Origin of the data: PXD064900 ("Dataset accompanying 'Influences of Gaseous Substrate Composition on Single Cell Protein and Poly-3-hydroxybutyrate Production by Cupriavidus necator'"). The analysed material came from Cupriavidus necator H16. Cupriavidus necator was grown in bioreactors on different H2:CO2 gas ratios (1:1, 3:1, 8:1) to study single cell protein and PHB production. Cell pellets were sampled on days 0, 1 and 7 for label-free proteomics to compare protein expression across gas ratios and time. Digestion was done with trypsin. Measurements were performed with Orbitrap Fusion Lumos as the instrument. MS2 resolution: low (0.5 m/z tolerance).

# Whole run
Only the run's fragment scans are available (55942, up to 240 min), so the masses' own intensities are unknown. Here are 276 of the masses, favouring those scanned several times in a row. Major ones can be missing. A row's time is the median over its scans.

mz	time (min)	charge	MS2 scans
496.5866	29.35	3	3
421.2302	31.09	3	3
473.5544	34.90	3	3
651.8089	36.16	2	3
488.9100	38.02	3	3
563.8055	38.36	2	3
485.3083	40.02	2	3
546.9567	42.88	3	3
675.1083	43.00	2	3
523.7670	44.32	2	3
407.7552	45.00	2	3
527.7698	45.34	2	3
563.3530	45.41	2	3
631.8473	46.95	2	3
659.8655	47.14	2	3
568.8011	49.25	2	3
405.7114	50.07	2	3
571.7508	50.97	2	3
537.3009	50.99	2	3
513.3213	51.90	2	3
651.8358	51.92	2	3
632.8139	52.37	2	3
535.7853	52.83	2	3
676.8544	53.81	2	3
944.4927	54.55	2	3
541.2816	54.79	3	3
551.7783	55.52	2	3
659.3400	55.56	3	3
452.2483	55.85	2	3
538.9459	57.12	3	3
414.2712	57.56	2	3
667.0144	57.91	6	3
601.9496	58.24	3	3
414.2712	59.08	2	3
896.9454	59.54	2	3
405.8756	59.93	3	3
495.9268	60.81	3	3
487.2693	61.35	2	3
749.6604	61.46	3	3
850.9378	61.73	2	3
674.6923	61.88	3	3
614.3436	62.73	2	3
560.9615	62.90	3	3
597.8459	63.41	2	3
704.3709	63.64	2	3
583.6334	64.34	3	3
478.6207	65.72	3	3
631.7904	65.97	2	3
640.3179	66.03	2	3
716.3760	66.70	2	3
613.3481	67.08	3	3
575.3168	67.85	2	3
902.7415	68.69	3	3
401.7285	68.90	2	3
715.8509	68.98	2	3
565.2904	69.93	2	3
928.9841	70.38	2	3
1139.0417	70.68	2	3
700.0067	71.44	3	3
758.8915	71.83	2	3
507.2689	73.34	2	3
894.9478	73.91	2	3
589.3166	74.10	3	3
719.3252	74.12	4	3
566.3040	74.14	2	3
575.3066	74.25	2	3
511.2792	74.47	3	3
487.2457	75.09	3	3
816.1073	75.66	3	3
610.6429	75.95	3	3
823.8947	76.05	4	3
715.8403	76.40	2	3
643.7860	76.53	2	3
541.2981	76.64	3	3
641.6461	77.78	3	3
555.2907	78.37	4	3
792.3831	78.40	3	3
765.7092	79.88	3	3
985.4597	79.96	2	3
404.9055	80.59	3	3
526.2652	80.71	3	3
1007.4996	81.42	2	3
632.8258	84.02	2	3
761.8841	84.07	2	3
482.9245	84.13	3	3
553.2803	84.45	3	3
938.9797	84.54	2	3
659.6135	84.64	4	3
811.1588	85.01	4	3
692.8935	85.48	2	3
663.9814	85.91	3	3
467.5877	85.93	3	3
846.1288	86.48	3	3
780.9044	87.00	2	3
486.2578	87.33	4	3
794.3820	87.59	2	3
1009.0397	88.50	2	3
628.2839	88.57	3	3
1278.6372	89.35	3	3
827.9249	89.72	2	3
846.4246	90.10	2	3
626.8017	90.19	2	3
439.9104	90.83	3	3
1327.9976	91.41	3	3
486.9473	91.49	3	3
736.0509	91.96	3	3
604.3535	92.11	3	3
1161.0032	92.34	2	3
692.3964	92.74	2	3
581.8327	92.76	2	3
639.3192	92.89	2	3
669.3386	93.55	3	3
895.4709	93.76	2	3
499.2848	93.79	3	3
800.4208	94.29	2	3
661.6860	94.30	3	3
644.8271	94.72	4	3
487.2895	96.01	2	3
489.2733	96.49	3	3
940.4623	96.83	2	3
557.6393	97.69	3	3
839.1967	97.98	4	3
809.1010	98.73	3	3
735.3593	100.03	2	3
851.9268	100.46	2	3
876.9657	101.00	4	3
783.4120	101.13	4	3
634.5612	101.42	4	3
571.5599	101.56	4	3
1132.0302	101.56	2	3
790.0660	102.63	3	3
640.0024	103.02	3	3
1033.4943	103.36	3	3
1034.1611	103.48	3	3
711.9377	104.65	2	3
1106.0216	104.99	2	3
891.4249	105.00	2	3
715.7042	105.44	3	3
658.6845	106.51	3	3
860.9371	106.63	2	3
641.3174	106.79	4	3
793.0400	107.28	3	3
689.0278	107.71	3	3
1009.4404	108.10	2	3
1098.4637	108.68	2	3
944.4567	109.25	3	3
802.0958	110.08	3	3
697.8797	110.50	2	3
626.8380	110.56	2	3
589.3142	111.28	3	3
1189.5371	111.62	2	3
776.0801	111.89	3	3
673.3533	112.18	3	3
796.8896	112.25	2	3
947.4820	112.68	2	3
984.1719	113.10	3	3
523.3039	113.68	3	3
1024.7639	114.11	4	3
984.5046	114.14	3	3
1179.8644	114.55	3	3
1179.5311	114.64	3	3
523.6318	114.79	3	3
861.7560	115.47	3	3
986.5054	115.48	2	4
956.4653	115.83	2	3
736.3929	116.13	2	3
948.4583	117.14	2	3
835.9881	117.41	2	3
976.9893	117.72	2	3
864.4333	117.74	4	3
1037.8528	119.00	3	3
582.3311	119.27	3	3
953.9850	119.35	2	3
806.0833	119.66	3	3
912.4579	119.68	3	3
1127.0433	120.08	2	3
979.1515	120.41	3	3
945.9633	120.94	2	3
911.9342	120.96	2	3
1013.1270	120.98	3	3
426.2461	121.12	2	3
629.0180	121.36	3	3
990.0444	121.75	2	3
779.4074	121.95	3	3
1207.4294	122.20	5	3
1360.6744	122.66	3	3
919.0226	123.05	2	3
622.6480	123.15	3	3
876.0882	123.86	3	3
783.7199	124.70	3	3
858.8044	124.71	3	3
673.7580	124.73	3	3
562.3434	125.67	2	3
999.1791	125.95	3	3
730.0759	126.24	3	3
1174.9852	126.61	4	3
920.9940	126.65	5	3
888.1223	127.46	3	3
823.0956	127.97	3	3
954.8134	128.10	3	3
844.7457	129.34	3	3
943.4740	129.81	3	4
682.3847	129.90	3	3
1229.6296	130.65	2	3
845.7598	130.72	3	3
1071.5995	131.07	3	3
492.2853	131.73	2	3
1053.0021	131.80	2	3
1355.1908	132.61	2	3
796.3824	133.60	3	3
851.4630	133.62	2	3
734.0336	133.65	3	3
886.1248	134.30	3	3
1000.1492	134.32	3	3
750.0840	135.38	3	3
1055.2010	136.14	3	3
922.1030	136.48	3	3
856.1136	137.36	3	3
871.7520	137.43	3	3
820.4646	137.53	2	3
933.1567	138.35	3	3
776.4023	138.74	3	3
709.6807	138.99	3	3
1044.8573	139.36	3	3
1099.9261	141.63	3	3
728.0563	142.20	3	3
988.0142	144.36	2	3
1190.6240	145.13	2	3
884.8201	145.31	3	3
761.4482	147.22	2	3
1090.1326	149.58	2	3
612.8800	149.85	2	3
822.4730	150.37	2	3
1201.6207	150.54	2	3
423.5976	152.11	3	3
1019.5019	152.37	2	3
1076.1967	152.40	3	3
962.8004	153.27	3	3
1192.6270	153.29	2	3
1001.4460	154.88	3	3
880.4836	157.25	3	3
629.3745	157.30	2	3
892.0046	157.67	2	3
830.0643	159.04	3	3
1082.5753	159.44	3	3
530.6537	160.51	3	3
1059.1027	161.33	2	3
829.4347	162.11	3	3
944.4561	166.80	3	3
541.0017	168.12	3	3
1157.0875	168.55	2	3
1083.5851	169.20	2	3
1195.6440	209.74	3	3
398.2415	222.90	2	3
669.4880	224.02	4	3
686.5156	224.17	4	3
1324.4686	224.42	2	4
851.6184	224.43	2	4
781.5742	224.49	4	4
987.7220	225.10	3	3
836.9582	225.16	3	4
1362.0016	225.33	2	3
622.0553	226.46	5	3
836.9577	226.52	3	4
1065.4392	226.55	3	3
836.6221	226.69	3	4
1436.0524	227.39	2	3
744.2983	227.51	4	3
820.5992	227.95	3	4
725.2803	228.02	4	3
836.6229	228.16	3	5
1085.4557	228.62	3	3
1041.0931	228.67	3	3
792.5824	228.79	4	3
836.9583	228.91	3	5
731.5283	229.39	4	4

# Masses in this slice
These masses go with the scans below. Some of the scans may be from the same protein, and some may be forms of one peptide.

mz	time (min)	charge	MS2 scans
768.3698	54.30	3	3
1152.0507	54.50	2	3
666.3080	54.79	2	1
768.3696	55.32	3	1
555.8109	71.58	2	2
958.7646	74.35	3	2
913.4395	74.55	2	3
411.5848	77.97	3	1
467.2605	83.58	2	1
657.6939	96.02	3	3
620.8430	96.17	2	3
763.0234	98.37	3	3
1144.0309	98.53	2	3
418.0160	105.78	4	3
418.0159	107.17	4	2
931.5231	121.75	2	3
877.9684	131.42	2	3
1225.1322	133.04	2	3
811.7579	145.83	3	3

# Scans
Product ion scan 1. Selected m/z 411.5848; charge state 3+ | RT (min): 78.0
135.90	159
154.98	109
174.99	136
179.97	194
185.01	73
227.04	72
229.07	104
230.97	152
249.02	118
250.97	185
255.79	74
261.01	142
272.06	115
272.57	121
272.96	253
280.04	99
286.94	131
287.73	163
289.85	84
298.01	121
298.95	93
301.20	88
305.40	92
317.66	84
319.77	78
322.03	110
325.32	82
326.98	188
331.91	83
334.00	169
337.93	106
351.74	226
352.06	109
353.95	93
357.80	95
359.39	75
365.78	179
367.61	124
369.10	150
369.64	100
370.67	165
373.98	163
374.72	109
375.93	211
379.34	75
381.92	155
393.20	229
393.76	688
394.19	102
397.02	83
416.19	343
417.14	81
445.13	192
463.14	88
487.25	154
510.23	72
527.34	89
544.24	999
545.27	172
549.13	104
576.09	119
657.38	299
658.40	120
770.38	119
Fragment assignments: b2 261.01 | y5^2 272.57 | y3 416.19 | y3+i 417.14 | b4-18 445.13 | b4 463.14 | y4 487.25 | y5 544.24 | y5+i 545.27 | y6 657.38 | y6+i 658.40 | y7 770.38
Peptide candidates:
- IM(ox)TTLIGALRK | 0.99

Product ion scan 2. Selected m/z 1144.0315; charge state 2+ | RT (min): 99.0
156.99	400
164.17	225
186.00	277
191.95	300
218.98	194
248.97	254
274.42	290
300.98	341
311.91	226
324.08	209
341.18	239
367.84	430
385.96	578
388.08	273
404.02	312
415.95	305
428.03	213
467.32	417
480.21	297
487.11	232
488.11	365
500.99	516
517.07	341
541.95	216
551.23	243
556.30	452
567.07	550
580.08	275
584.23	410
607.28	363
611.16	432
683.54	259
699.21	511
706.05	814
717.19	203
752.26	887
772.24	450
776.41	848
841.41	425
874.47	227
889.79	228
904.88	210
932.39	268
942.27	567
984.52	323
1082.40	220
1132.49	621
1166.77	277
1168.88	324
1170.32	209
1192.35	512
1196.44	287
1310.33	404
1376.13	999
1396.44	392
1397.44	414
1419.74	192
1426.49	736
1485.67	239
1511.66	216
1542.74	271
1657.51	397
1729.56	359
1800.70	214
Fragment assignments: y1-18 156.99 | b5 488.11 | y4-17 551.23 | b8-18 or y13^2 699.21 | b8 717.19 | y6 752.26 | y10 1082.40 | y11 1196.44 | y13 1396.44 | y13+i 1397.44 | y16 1657.51 | b20-18 1800.70
Peptide candidates:
- DGTITAASSSSINDGASALVM(ox)M(ox)R | 0.90

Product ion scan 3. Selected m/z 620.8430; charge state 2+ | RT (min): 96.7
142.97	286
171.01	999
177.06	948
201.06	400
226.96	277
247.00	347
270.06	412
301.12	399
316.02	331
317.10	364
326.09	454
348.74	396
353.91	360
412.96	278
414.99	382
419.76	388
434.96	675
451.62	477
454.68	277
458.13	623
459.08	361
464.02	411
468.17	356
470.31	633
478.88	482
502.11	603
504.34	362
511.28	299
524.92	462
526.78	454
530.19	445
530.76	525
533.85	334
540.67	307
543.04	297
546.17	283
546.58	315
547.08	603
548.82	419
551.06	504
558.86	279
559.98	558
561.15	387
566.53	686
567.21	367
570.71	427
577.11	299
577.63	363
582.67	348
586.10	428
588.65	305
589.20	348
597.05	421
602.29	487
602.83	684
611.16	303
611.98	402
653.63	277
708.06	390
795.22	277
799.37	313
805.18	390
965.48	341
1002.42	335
Fragment assignments: a2 142.97 | b2 171.01 | y2 177.06 | b3 270.06 | b5 468.17 | y5 502.11 | b6 567.21 | precursor-18^2 611.98 | b10 965.48
Peptide candidates:
- AVVPTVATPEVSA | 0.99

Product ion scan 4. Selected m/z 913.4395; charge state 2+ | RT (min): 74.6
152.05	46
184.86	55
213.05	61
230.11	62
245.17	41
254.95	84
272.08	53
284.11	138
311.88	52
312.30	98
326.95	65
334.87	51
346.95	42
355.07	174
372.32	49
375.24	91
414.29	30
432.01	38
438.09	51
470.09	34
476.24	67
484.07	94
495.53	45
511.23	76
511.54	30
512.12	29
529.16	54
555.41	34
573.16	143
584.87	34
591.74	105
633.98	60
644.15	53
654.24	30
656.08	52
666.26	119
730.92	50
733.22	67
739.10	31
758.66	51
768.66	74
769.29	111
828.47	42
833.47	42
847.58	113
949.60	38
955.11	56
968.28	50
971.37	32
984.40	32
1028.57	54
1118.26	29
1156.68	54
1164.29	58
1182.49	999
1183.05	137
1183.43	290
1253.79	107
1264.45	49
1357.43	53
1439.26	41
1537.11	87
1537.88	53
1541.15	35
Fragment assignments: y4 414.29 | b5-18 484.07 | y5 511.23 | b6-18 555.41 | b6 573.16 | y12^2 591.74 | b7 644.15 | y16^2 769.29 | a9 828.47 | b11 1028.57 | y12 1182.49 | y13 1253.79
Peptide candidates:
- FAAPDAAPDATASEPAAPR | 0.90

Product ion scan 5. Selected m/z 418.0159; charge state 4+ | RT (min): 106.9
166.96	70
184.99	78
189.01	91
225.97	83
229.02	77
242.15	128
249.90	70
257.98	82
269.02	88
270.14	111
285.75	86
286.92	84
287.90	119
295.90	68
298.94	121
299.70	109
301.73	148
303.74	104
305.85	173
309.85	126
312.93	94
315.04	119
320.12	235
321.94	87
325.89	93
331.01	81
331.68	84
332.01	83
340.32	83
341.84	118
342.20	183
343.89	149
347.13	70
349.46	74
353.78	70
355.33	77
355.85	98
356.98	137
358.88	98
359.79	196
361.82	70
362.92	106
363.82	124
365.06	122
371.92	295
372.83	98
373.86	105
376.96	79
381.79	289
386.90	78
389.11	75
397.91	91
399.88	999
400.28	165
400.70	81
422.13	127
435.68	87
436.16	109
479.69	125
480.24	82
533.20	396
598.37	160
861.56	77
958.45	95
Fragment assignments: b2 242.15 | y3-18 347.13 | b3 355.33 | y4 436.16 | y9^2 479.69 | y5 533.20 | b5 598.37 | y8 861.56 | y9 958.45
Peptide candidates:
- IKLDKIPSLKPAFAK | 0.99

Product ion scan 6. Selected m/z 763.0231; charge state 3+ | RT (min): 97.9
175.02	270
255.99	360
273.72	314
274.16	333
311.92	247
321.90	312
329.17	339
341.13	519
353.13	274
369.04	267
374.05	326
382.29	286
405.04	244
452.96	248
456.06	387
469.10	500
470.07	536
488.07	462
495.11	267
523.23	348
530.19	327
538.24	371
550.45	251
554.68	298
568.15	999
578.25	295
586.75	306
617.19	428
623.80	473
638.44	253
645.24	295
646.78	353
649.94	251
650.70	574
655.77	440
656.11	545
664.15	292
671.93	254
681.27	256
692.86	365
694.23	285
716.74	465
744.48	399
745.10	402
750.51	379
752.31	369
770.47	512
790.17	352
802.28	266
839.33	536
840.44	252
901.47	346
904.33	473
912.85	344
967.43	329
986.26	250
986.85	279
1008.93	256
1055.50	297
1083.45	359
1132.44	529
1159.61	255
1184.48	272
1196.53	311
The same neutral mass as scan 2, in a different charge state. The peaks in common include that scan's b5, y6 and y11.
Fragment assignments: y1 175.02 | b3-18 255.99 | b3 274.16 | y5^2 341.13 | b4-18 369.04 | y3 469.10 | b5 488.07 | y4 568.15 | y12^2 655.77 | y5-17 664.15 | y5 681.27 | y6 752.31 | y7 839.33 | y7+i 840.44 | y9 967.43 | y11 1196.53
Peptide candidates:
- DGTITAASSSSINDGASALVM(ox)M(ox)R | 0.99

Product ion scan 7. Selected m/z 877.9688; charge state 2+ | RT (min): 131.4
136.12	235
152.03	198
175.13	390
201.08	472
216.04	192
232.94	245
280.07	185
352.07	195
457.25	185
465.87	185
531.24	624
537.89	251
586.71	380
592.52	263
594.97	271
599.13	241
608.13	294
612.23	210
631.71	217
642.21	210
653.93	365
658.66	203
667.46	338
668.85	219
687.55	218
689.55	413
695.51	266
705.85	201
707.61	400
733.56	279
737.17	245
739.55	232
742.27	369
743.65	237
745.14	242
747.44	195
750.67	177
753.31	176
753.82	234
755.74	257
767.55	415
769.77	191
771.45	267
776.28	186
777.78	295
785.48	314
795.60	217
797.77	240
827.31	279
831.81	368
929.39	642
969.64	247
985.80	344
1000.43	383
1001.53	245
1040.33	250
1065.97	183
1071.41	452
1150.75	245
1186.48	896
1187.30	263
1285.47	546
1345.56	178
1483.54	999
Fragment assignments: y1 175.13 | b2 201.08 | y4 531.24 | b8-18 737.17 | y14^2 742.27 | y6 745.14 | y15^2 777.78 | y8 929.39 | y9 1000.43 | y9+i 1001.53 | y10 1071.41 | y11 1186.48 | y11+i 1187.30 | y12 1285.47 | y14 1483.54
Peptide candidates:
- SLAPTVDAAALVDNLER | 0.99

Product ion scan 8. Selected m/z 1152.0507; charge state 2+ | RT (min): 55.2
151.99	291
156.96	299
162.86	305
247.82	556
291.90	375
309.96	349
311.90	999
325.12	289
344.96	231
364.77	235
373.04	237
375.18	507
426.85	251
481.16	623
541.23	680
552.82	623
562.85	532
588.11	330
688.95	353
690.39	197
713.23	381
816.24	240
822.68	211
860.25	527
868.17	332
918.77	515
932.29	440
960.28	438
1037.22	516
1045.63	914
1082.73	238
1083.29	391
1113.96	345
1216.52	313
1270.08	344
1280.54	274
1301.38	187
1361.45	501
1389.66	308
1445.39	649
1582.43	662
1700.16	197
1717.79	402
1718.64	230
Fragment assignments: b3-18 291.90 | b3 309.96 | y3 375.18 | y6 588.11 | y16^2 816.24 | y17^2 860.25 | y10 960.28 | y20^2 1045.63 | y12 1216.52 | y14 1445.39
Peptide candidates:
- LVPM(ox)QSEGQTQQTEAAAAANKN | 0.90

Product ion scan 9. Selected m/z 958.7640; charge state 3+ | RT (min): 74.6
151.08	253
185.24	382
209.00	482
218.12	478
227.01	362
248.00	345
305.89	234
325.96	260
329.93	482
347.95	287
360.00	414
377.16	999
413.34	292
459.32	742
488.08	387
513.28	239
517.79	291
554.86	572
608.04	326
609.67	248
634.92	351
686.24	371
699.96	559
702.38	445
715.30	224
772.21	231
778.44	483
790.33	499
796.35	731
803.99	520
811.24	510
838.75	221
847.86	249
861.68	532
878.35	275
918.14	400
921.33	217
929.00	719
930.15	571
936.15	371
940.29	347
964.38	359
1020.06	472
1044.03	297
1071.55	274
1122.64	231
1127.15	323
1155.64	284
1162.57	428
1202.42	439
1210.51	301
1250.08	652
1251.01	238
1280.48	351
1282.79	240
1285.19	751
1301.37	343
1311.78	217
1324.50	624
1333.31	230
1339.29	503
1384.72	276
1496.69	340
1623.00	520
Fragment assignments: b2 209.00 | b3 or y5^2 305.89 | y3 360.00 | b4 377.16 | b10 921.33 | y20^2 1127.15 | y21^2 1162.57 | y24^2 1285.19 | y25^2 1333.31
Peptide candidates:
- AHPASSAVEADTGNDEDEEEPLHLGQR | 0.90

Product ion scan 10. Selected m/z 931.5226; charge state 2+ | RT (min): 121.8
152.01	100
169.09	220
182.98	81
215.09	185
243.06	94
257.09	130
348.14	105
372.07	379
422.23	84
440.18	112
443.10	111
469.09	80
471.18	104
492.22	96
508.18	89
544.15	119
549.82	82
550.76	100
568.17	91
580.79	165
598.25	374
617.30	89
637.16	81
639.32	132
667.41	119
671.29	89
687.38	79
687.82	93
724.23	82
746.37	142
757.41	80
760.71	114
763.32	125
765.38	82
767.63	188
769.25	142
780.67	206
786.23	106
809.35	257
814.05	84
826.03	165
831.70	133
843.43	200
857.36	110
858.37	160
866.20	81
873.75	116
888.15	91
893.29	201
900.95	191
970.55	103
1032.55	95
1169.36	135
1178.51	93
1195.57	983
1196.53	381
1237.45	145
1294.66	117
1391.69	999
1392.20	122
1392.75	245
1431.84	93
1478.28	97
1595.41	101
Fragment assignments: a2 215.09 | b2 243.06 | y2-17 257.09 | b3 372.07 | a4 443.10 | b4 471.18 | y10^2 549.82 | b5 568.17 | y11^2 598.25 | a6 639.32 | b6 667.41 | y6 671.29 | y13-18^2 687.38 | b7-18 746.37 | y7-17 769.25 | y7 786.23 | y8 857.36 | y9 970.55 | y11-17 1178.51 | y11 1195.57 | y11+i 1196.53 | y12 1294.66 | y13 1391.69
Peptide candidates:
- LEEVPVPQIADGQVLVR | 0.99

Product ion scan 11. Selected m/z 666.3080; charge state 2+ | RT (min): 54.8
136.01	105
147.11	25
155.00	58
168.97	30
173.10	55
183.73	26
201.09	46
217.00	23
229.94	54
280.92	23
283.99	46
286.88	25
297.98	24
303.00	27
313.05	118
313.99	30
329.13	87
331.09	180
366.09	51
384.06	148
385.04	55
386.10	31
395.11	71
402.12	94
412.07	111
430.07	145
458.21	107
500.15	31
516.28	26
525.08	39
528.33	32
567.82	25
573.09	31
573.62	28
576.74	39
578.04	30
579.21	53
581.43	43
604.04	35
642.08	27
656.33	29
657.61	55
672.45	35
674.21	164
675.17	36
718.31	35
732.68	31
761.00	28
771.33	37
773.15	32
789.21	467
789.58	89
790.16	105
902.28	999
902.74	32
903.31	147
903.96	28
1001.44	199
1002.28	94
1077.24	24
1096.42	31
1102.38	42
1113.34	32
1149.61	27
Fragment assignments: b3 229.94 | a4 303.00 | b4-18 313.05 | y3 329.13 | b4 331.09 | y7^2 395.11 | a5 402.12 | b5-18 412.07 | b5 430.07 | y4 458.21 | b6-18 525.08 | y5 573.09 | y6-18 656.33 | y6 674.21 | y6+i 675.17 | y7-18 771.33 | y7 789.21 | y8 902.28 | y9 1001.44 | y9+i 1002.28 | y10 1102.38
Peptide candidates:
- GGDTVIDTDEGPR | 0.99

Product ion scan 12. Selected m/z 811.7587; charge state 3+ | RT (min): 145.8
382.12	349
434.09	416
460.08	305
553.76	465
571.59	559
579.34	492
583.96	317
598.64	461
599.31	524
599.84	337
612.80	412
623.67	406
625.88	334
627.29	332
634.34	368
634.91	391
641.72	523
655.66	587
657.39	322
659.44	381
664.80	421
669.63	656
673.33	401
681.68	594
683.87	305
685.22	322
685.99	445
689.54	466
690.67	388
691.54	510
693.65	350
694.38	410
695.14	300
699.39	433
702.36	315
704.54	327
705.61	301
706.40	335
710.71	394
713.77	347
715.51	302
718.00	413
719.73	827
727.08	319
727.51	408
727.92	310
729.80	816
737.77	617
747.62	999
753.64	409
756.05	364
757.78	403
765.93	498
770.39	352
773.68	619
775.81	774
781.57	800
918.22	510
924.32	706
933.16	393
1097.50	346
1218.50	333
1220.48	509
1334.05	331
Fragment assignments: y12^2 598.64 | y13^2 641.72 | b13^2 669.63 | y7 699.39 | b14^2 719.73 | y9 or b18^2 924.32
Peptide candidates:
- TPMAAFQGEFASVTAPQLGAVAIR | 0.90

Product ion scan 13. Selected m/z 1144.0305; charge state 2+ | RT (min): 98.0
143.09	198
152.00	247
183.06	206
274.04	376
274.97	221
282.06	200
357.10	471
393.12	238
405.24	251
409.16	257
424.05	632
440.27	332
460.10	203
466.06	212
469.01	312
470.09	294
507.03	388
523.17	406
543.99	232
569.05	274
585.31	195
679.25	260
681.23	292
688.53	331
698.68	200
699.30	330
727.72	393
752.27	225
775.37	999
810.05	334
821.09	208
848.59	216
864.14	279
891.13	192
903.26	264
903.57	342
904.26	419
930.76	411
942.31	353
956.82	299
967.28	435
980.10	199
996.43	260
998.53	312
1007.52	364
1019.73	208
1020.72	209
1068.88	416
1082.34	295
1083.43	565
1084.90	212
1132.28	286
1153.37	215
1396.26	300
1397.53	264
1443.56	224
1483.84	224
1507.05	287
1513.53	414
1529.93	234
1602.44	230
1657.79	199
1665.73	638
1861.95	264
Same neutral mass as scan 6, at another charge and at about the same time. Shared peaks include scan 6's b3, y3, y5, y6 and y9.
Fragment assignments: b3 274.04 | a5 460.10 | y3 469.01 | y5 681.23 | y13^2 698.68 | y6 752.27 | b10 891.13 | y9 967.28 | y20^2 1007.52 | y10 1082.34 | y13 1396.26 | y16 1657.79
Peptide candidates:
- DGTITAASSSSINDGASALVM(ox)M(ox)R | 0.90

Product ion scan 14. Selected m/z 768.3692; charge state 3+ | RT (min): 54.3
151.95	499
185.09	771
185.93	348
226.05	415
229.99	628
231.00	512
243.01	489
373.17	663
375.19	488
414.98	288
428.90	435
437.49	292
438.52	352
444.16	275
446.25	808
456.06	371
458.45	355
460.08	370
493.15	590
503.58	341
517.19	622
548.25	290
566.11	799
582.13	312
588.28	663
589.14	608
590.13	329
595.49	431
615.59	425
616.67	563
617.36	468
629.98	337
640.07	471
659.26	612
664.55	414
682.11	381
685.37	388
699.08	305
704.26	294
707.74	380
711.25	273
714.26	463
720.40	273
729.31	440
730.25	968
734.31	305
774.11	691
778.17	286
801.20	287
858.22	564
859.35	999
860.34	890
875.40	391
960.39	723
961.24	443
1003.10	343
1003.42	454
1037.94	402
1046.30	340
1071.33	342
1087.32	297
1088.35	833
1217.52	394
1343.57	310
The same neutral mass as scan 8, at another charge. Shared peaks include scan 8's y3, y6 and y10.
Fragment assignments: a2 185.09 | y3 375.19 | y4 446.25 | y5 517.19 | y6 588.28 | y7 659.26 | y8 730.25 | b14-18^2 778.17 | b7 801.20 | b8 or b16^2 858.22 | y9 859.35 | y10 960.39 | y10+i 961.24 | y20^2 1046.30 | b10 1087.32 | y11 1088.35 | b12 1343.57
Peptide candidates:
- LVPM(ox)QSEGQTQQTEAAAAANKN | 0.99

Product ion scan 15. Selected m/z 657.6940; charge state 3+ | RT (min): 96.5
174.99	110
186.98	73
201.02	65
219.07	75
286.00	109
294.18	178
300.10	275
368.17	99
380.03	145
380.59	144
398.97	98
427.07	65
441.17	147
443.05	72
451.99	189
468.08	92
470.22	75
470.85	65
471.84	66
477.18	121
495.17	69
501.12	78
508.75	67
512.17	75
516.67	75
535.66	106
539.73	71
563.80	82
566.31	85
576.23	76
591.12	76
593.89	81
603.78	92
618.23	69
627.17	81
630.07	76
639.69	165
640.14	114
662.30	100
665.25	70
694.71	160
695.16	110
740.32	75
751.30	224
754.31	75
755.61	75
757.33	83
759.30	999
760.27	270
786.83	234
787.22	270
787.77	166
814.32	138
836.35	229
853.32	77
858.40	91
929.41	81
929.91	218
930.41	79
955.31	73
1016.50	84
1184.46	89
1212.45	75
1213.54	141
Fragment assignments: y1 174.99 | b3 300.10 | b4 398.97 | b9^2 508.75 | y6 662.30 | y12^2 694.71 | y13^2 751.30 | y7 759.30 | y7+i 760.27 | y14^2 787.22 | y15^2 or b8-17 836.35 | b8 853.32 | y8 858.40 | y17^2 929.91 | y9 955.31 | b9 1016.50 | b11 1212.45
Peptide candidates:
- LGEVALNRYPVPSSEALR | 0.99

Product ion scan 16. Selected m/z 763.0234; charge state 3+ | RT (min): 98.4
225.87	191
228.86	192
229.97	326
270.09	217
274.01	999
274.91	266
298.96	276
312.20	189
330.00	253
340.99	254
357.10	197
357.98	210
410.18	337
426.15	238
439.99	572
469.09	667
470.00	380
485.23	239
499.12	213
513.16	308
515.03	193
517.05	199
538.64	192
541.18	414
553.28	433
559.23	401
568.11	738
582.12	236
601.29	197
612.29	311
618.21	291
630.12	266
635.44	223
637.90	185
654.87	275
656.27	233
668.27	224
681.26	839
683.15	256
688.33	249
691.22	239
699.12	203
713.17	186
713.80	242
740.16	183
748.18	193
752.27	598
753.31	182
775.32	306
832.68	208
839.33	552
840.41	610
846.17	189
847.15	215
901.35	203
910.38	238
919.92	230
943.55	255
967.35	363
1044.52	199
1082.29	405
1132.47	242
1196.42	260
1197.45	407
Same neutral mass as scan 2, in a different charge state. The peaks in common include scan 2's y6, y10 and y11.
Fragment assignments: b3 274.01 | y3 469.09 | b6-18 541.18 | b6 559.23 | y4 568.11 | b7 630.12 | y5 681.26 | y6 752.27 | y6+i 753.31 | y7 839.33 | y8 910.38 | y9 967.35 | y10 1082.29 | y11 1196.42
Peptide candidates:
- DGTITAASSSSINDGASALVM(ox)M(ox)R | 0.99

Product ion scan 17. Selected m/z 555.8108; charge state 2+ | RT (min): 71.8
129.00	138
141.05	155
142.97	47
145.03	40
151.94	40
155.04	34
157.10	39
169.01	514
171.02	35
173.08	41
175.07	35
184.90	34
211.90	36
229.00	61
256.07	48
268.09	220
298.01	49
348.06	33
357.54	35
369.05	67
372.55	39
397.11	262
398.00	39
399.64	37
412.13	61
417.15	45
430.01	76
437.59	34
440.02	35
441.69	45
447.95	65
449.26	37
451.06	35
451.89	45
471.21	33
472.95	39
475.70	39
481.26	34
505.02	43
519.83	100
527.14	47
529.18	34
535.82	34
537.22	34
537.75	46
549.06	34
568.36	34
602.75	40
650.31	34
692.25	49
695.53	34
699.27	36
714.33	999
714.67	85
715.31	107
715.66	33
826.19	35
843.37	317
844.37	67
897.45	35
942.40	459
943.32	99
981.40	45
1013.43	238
Fragment assignments: a2 141.05 | y1-18 157.10 | b2 169.01 | y1 175.07 | b3 268.09 | a4 369.05 | b4 397.11 | b4+i 398.00 | y3 417.15 | y6 714.33 | y7 843.37 | y7+i 844.37 | y8 942.40 | y8+i 943.32 | y9 1013.43
Peptide candidates:
- PAVEPSLIER | 0.99

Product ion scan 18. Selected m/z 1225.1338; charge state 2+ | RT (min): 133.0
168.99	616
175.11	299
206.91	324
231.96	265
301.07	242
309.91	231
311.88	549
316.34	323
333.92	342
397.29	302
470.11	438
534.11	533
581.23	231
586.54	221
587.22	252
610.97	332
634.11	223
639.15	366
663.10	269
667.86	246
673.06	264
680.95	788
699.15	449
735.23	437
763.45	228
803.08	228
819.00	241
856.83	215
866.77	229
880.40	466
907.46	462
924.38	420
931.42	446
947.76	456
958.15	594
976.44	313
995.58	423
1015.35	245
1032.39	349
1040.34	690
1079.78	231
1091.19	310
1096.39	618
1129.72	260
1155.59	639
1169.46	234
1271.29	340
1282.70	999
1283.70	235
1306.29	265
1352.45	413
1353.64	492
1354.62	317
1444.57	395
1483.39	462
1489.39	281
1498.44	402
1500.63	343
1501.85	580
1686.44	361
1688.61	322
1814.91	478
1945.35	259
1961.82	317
Fragment assignments: y1 175.11 | b5-18 470.11 | y6 586.54 | y7 699.15 | a7 735.23 | b7 763.45 | b8-17 803.08 | y9 924.38 | b9-18 931.42 | y10 995.58 | b10 1096.39 | y13 1282.70 | y13+i 1283.70 | y14 1353.64 | y14+i 1354.62 | y15 1500.63 | y18 1814.91 | y19 1961.82
Peptide candidates:
- TPM(ox)AAFQGEFASVTAPQLGAVAIR | 0.99

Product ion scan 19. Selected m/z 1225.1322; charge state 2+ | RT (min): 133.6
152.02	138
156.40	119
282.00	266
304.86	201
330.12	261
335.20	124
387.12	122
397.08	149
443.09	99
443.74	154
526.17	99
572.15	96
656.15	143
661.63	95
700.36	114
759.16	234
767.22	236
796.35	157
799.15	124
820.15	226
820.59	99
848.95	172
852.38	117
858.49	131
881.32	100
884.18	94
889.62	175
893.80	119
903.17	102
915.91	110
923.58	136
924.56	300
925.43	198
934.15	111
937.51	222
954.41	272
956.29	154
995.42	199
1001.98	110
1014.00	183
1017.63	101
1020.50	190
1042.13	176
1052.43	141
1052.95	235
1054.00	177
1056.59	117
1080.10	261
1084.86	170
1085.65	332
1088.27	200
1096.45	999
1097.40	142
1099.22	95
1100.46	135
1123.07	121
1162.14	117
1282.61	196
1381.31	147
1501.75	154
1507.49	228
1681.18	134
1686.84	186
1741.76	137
Same precursor as scan 18. The peaks in common include that scan's y9, y10 and y13.
Fragment assignments: b8 820.15 | y9 924.56 | y9+i 925.43 | y10 995.42 | y21^2 1052.43 | y11 or b10 1096.45 | y13 1282.61 | b15-18 1507.49 | y17 1686.84
Peptide candidates:
- TPM(ox)AAFQGEFASVTAPQLGAVAIR | 0.90

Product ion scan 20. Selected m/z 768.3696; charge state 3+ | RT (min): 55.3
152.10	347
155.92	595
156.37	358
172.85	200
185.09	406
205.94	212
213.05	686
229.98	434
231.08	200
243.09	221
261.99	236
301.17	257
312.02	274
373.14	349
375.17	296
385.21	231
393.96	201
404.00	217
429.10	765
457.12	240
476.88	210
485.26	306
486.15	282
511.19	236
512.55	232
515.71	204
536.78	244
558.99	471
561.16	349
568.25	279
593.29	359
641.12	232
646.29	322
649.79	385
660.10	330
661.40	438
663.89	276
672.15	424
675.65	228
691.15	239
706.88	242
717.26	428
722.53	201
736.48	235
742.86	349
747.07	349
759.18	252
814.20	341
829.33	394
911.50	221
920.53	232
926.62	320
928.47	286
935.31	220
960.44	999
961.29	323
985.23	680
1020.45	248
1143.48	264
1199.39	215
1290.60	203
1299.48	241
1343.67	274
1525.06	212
Same precursor as scan 14. Shared peaks include scan 14's b12, y3 and y10.
Fragment assignments: a2 185.09 | b2 213.05 | y2-18 243.09 | y3 375.17 | b4 457.12 | b5-17 568.25 | y7-18 641.12 | b12^2 or b6 672.15 | b18-18^2 920.53 | y10 960.44 | y10+i 961.29 | b12 1343.67
Peptide candidates:
- LVPM(ox)QSEGQTQQTEAAAAANKN | 0.60

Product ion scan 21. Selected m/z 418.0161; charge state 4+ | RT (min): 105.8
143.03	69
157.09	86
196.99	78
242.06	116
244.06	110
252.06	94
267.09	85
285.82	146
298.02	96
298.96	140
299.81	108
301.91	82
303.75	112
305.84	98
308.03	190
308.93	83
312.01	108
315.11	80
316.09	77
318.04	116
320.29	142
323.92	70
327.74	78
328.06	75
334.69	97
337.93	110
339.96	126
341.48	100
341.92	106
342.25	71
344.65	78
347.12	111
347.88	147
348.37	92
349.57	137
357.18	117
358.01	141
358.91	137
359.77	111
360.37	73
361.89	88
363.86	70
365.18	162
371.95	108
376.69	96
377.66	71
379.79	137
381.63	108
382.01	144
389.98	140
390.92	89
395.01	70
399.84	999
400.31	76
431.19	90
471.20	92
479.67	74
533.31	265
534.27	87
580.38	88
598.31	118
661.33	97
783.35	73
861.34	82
The same precursor as scan 5. The peaks in common include that scan's b2, b5, y5, y8 and y9^2.
Fragment assignments: b2 242.06 | y3 365.18 | y8^2 431.19 | y9^2 479.67 | y5 533.31 | y5+i 534.27 | b5-18 580.38 | b5 598.31 | y6 661.33 | y8 861.34
Peptide candidates:
- IKLDKIPSLKPAFAK | 0.99

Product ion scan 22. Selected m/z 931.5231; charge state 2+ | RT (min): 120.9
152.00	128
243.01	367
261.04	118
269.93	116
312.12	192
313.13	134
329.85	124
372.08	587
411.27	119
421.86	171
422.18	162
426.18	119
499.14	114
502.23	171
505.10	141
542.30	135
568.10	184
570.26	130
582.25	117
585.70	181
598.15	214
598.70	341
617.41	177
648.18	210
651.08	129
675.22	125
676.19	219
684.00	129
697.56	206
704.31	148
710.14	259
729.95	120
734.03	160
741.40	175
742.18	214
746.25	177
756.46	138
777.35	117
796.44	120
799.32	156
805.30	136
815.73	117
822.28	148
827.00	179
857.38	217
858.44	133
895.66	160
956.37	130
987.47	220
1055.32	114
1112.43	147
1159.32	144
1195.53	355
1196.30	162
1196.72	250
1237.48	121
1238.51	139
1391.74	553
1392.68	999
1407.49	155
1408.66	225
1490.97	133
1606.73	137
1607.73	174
The same precursor as scan 10. Recurring here: scan 10's b2, b3, b5, y8, y11, y11^2 and y13.
Fragment assignments: b2 243.01 | b3 372.08 | b5 568.10 | y11^2 598.70 | b7-18 746.25 | y8 857.38 | y8+i 858.44 | b9-18 987.47 | y11 1195.53 | y13 1391.74
Peptide candidates:
- LEEVPVPQIADGQVLVR | 0.90

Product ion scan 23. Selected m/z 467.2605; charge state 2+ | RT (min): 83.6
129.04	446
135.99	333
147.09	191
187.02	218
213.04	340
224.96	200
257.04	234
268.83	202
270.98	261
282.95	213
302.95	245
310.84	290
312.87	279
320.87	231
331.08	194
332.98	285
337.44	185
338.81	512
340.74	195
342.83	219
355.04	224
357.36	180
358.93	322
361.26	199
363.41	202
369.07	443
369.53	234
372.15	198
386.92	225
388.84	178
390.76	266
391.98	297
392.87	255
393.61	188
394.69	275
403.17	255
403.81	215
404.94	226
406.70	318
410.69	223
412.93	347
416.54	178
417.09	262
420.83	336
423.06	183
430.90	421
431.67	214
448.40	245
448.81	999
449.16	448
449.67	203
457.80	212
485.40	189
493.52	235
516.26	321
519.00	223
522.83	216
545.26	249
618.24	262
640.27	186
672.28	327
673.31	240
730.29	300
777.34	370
Fragment assignments: no ion series assigned
Peptide candidates: unidentified

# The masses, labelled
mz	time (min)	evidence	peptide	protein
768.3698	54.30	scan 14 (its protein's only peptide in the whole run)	LVPM(ox)QSEGQTQQTEAAAAANKN	nuoJ (rests on one peptide)
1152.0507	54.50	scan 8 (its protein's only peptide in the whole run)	LVPM(ox)QSEGQTQQTEAAAAANKN	nuoJ (rests on one peptide)
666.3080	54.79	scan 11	GGDTVIDTDEGPR	Acetyl-CoA C-acyltransferase (Q0KF99)
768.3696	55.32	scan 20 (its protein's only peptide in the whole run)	LVPM(ox)QSEGQTQQTEAAAAANKN (uncertain)	nuoJ, if the peptide is right (rests on one peptide)
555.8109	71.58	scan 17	PAVEPSLIER	hisC
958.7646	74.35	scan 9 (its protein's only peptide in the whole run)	AHPASSAVEADTGNDEDEEEPLHLGQR	DUF1840 domain-containing protein (Q0KFB1) (rests on one peptide)
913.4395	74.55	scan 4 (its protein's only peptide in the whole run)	FAAPDAAPDATASEPAAPR	prpC2 (rests on one peptide)
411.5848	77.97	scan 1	IM(ox)TTLIGALRK	Acetyl-CoA C-acyltransferase (Q0KF99)
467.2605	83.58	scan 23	unlabelled	-
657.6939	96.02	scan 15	LGEVALNRYPVPSSEALR	hisC
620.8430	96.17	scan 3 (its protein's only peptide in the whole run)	AVVPTVATPEVSA	PHG177 (rests on one peptide)
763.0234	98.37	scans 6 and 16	DGTITAASSSSINDGASALVM(ox)M(ox)R	Acetyl-CoA C-acyltransferase (Q0KF99)
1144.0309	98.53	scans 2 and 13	DGTITAASSSSINDGASALVM(ox)M(ox)R	Acetyl-CoA C-acyltransferase (Q0KF99)
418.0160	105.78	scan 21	IKLDKIPSLKPAFAK	Acetyl-CoA C-acyltransferase (Q0KF99)
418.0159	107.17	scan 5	IKLDKIPSLKPAFAK	Acetyl-CoA C-acyltransferase (Q0KF99)
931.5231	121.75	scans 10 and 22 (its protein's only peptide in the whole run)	LEEVPVPQIADGQVLVR	NADP-dependent oxidoreductase (Q0KBF6) (rests on one peptide)
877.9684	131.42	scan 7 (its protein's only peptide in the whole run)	SLAPTVDAAALVDNLER	sseA (rests on one peptide)
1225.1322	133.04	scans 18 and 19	TPM(ox)AAFQGEFASVTAPQLGAVAIR	Acetyl-CoA C-acyltransferase (Q0KF99)
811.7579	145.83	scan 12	TPMAAFQGEFASVTAPQLGAVAIR	Acetyl-CoA C-acyltransferase (Q0KF99)

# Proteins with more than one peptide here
- Scans 1, 2, 5, 6, 11, 12, 13, 16, 18, 19 and 21: 5 peptides of Acetyl-CoA C-acyltransferase (H16_A0170, Q0KF99). These scans cover residues 12-35, 209-221, 223-260 and 357-367 of its 392 residues.
- Scans 15 and 17: 2 peptides of Histidinol-phosphate aminotransferase (hisC, Q0K688). These scans cover residues 2-11 and 55-72 of its 366 residues.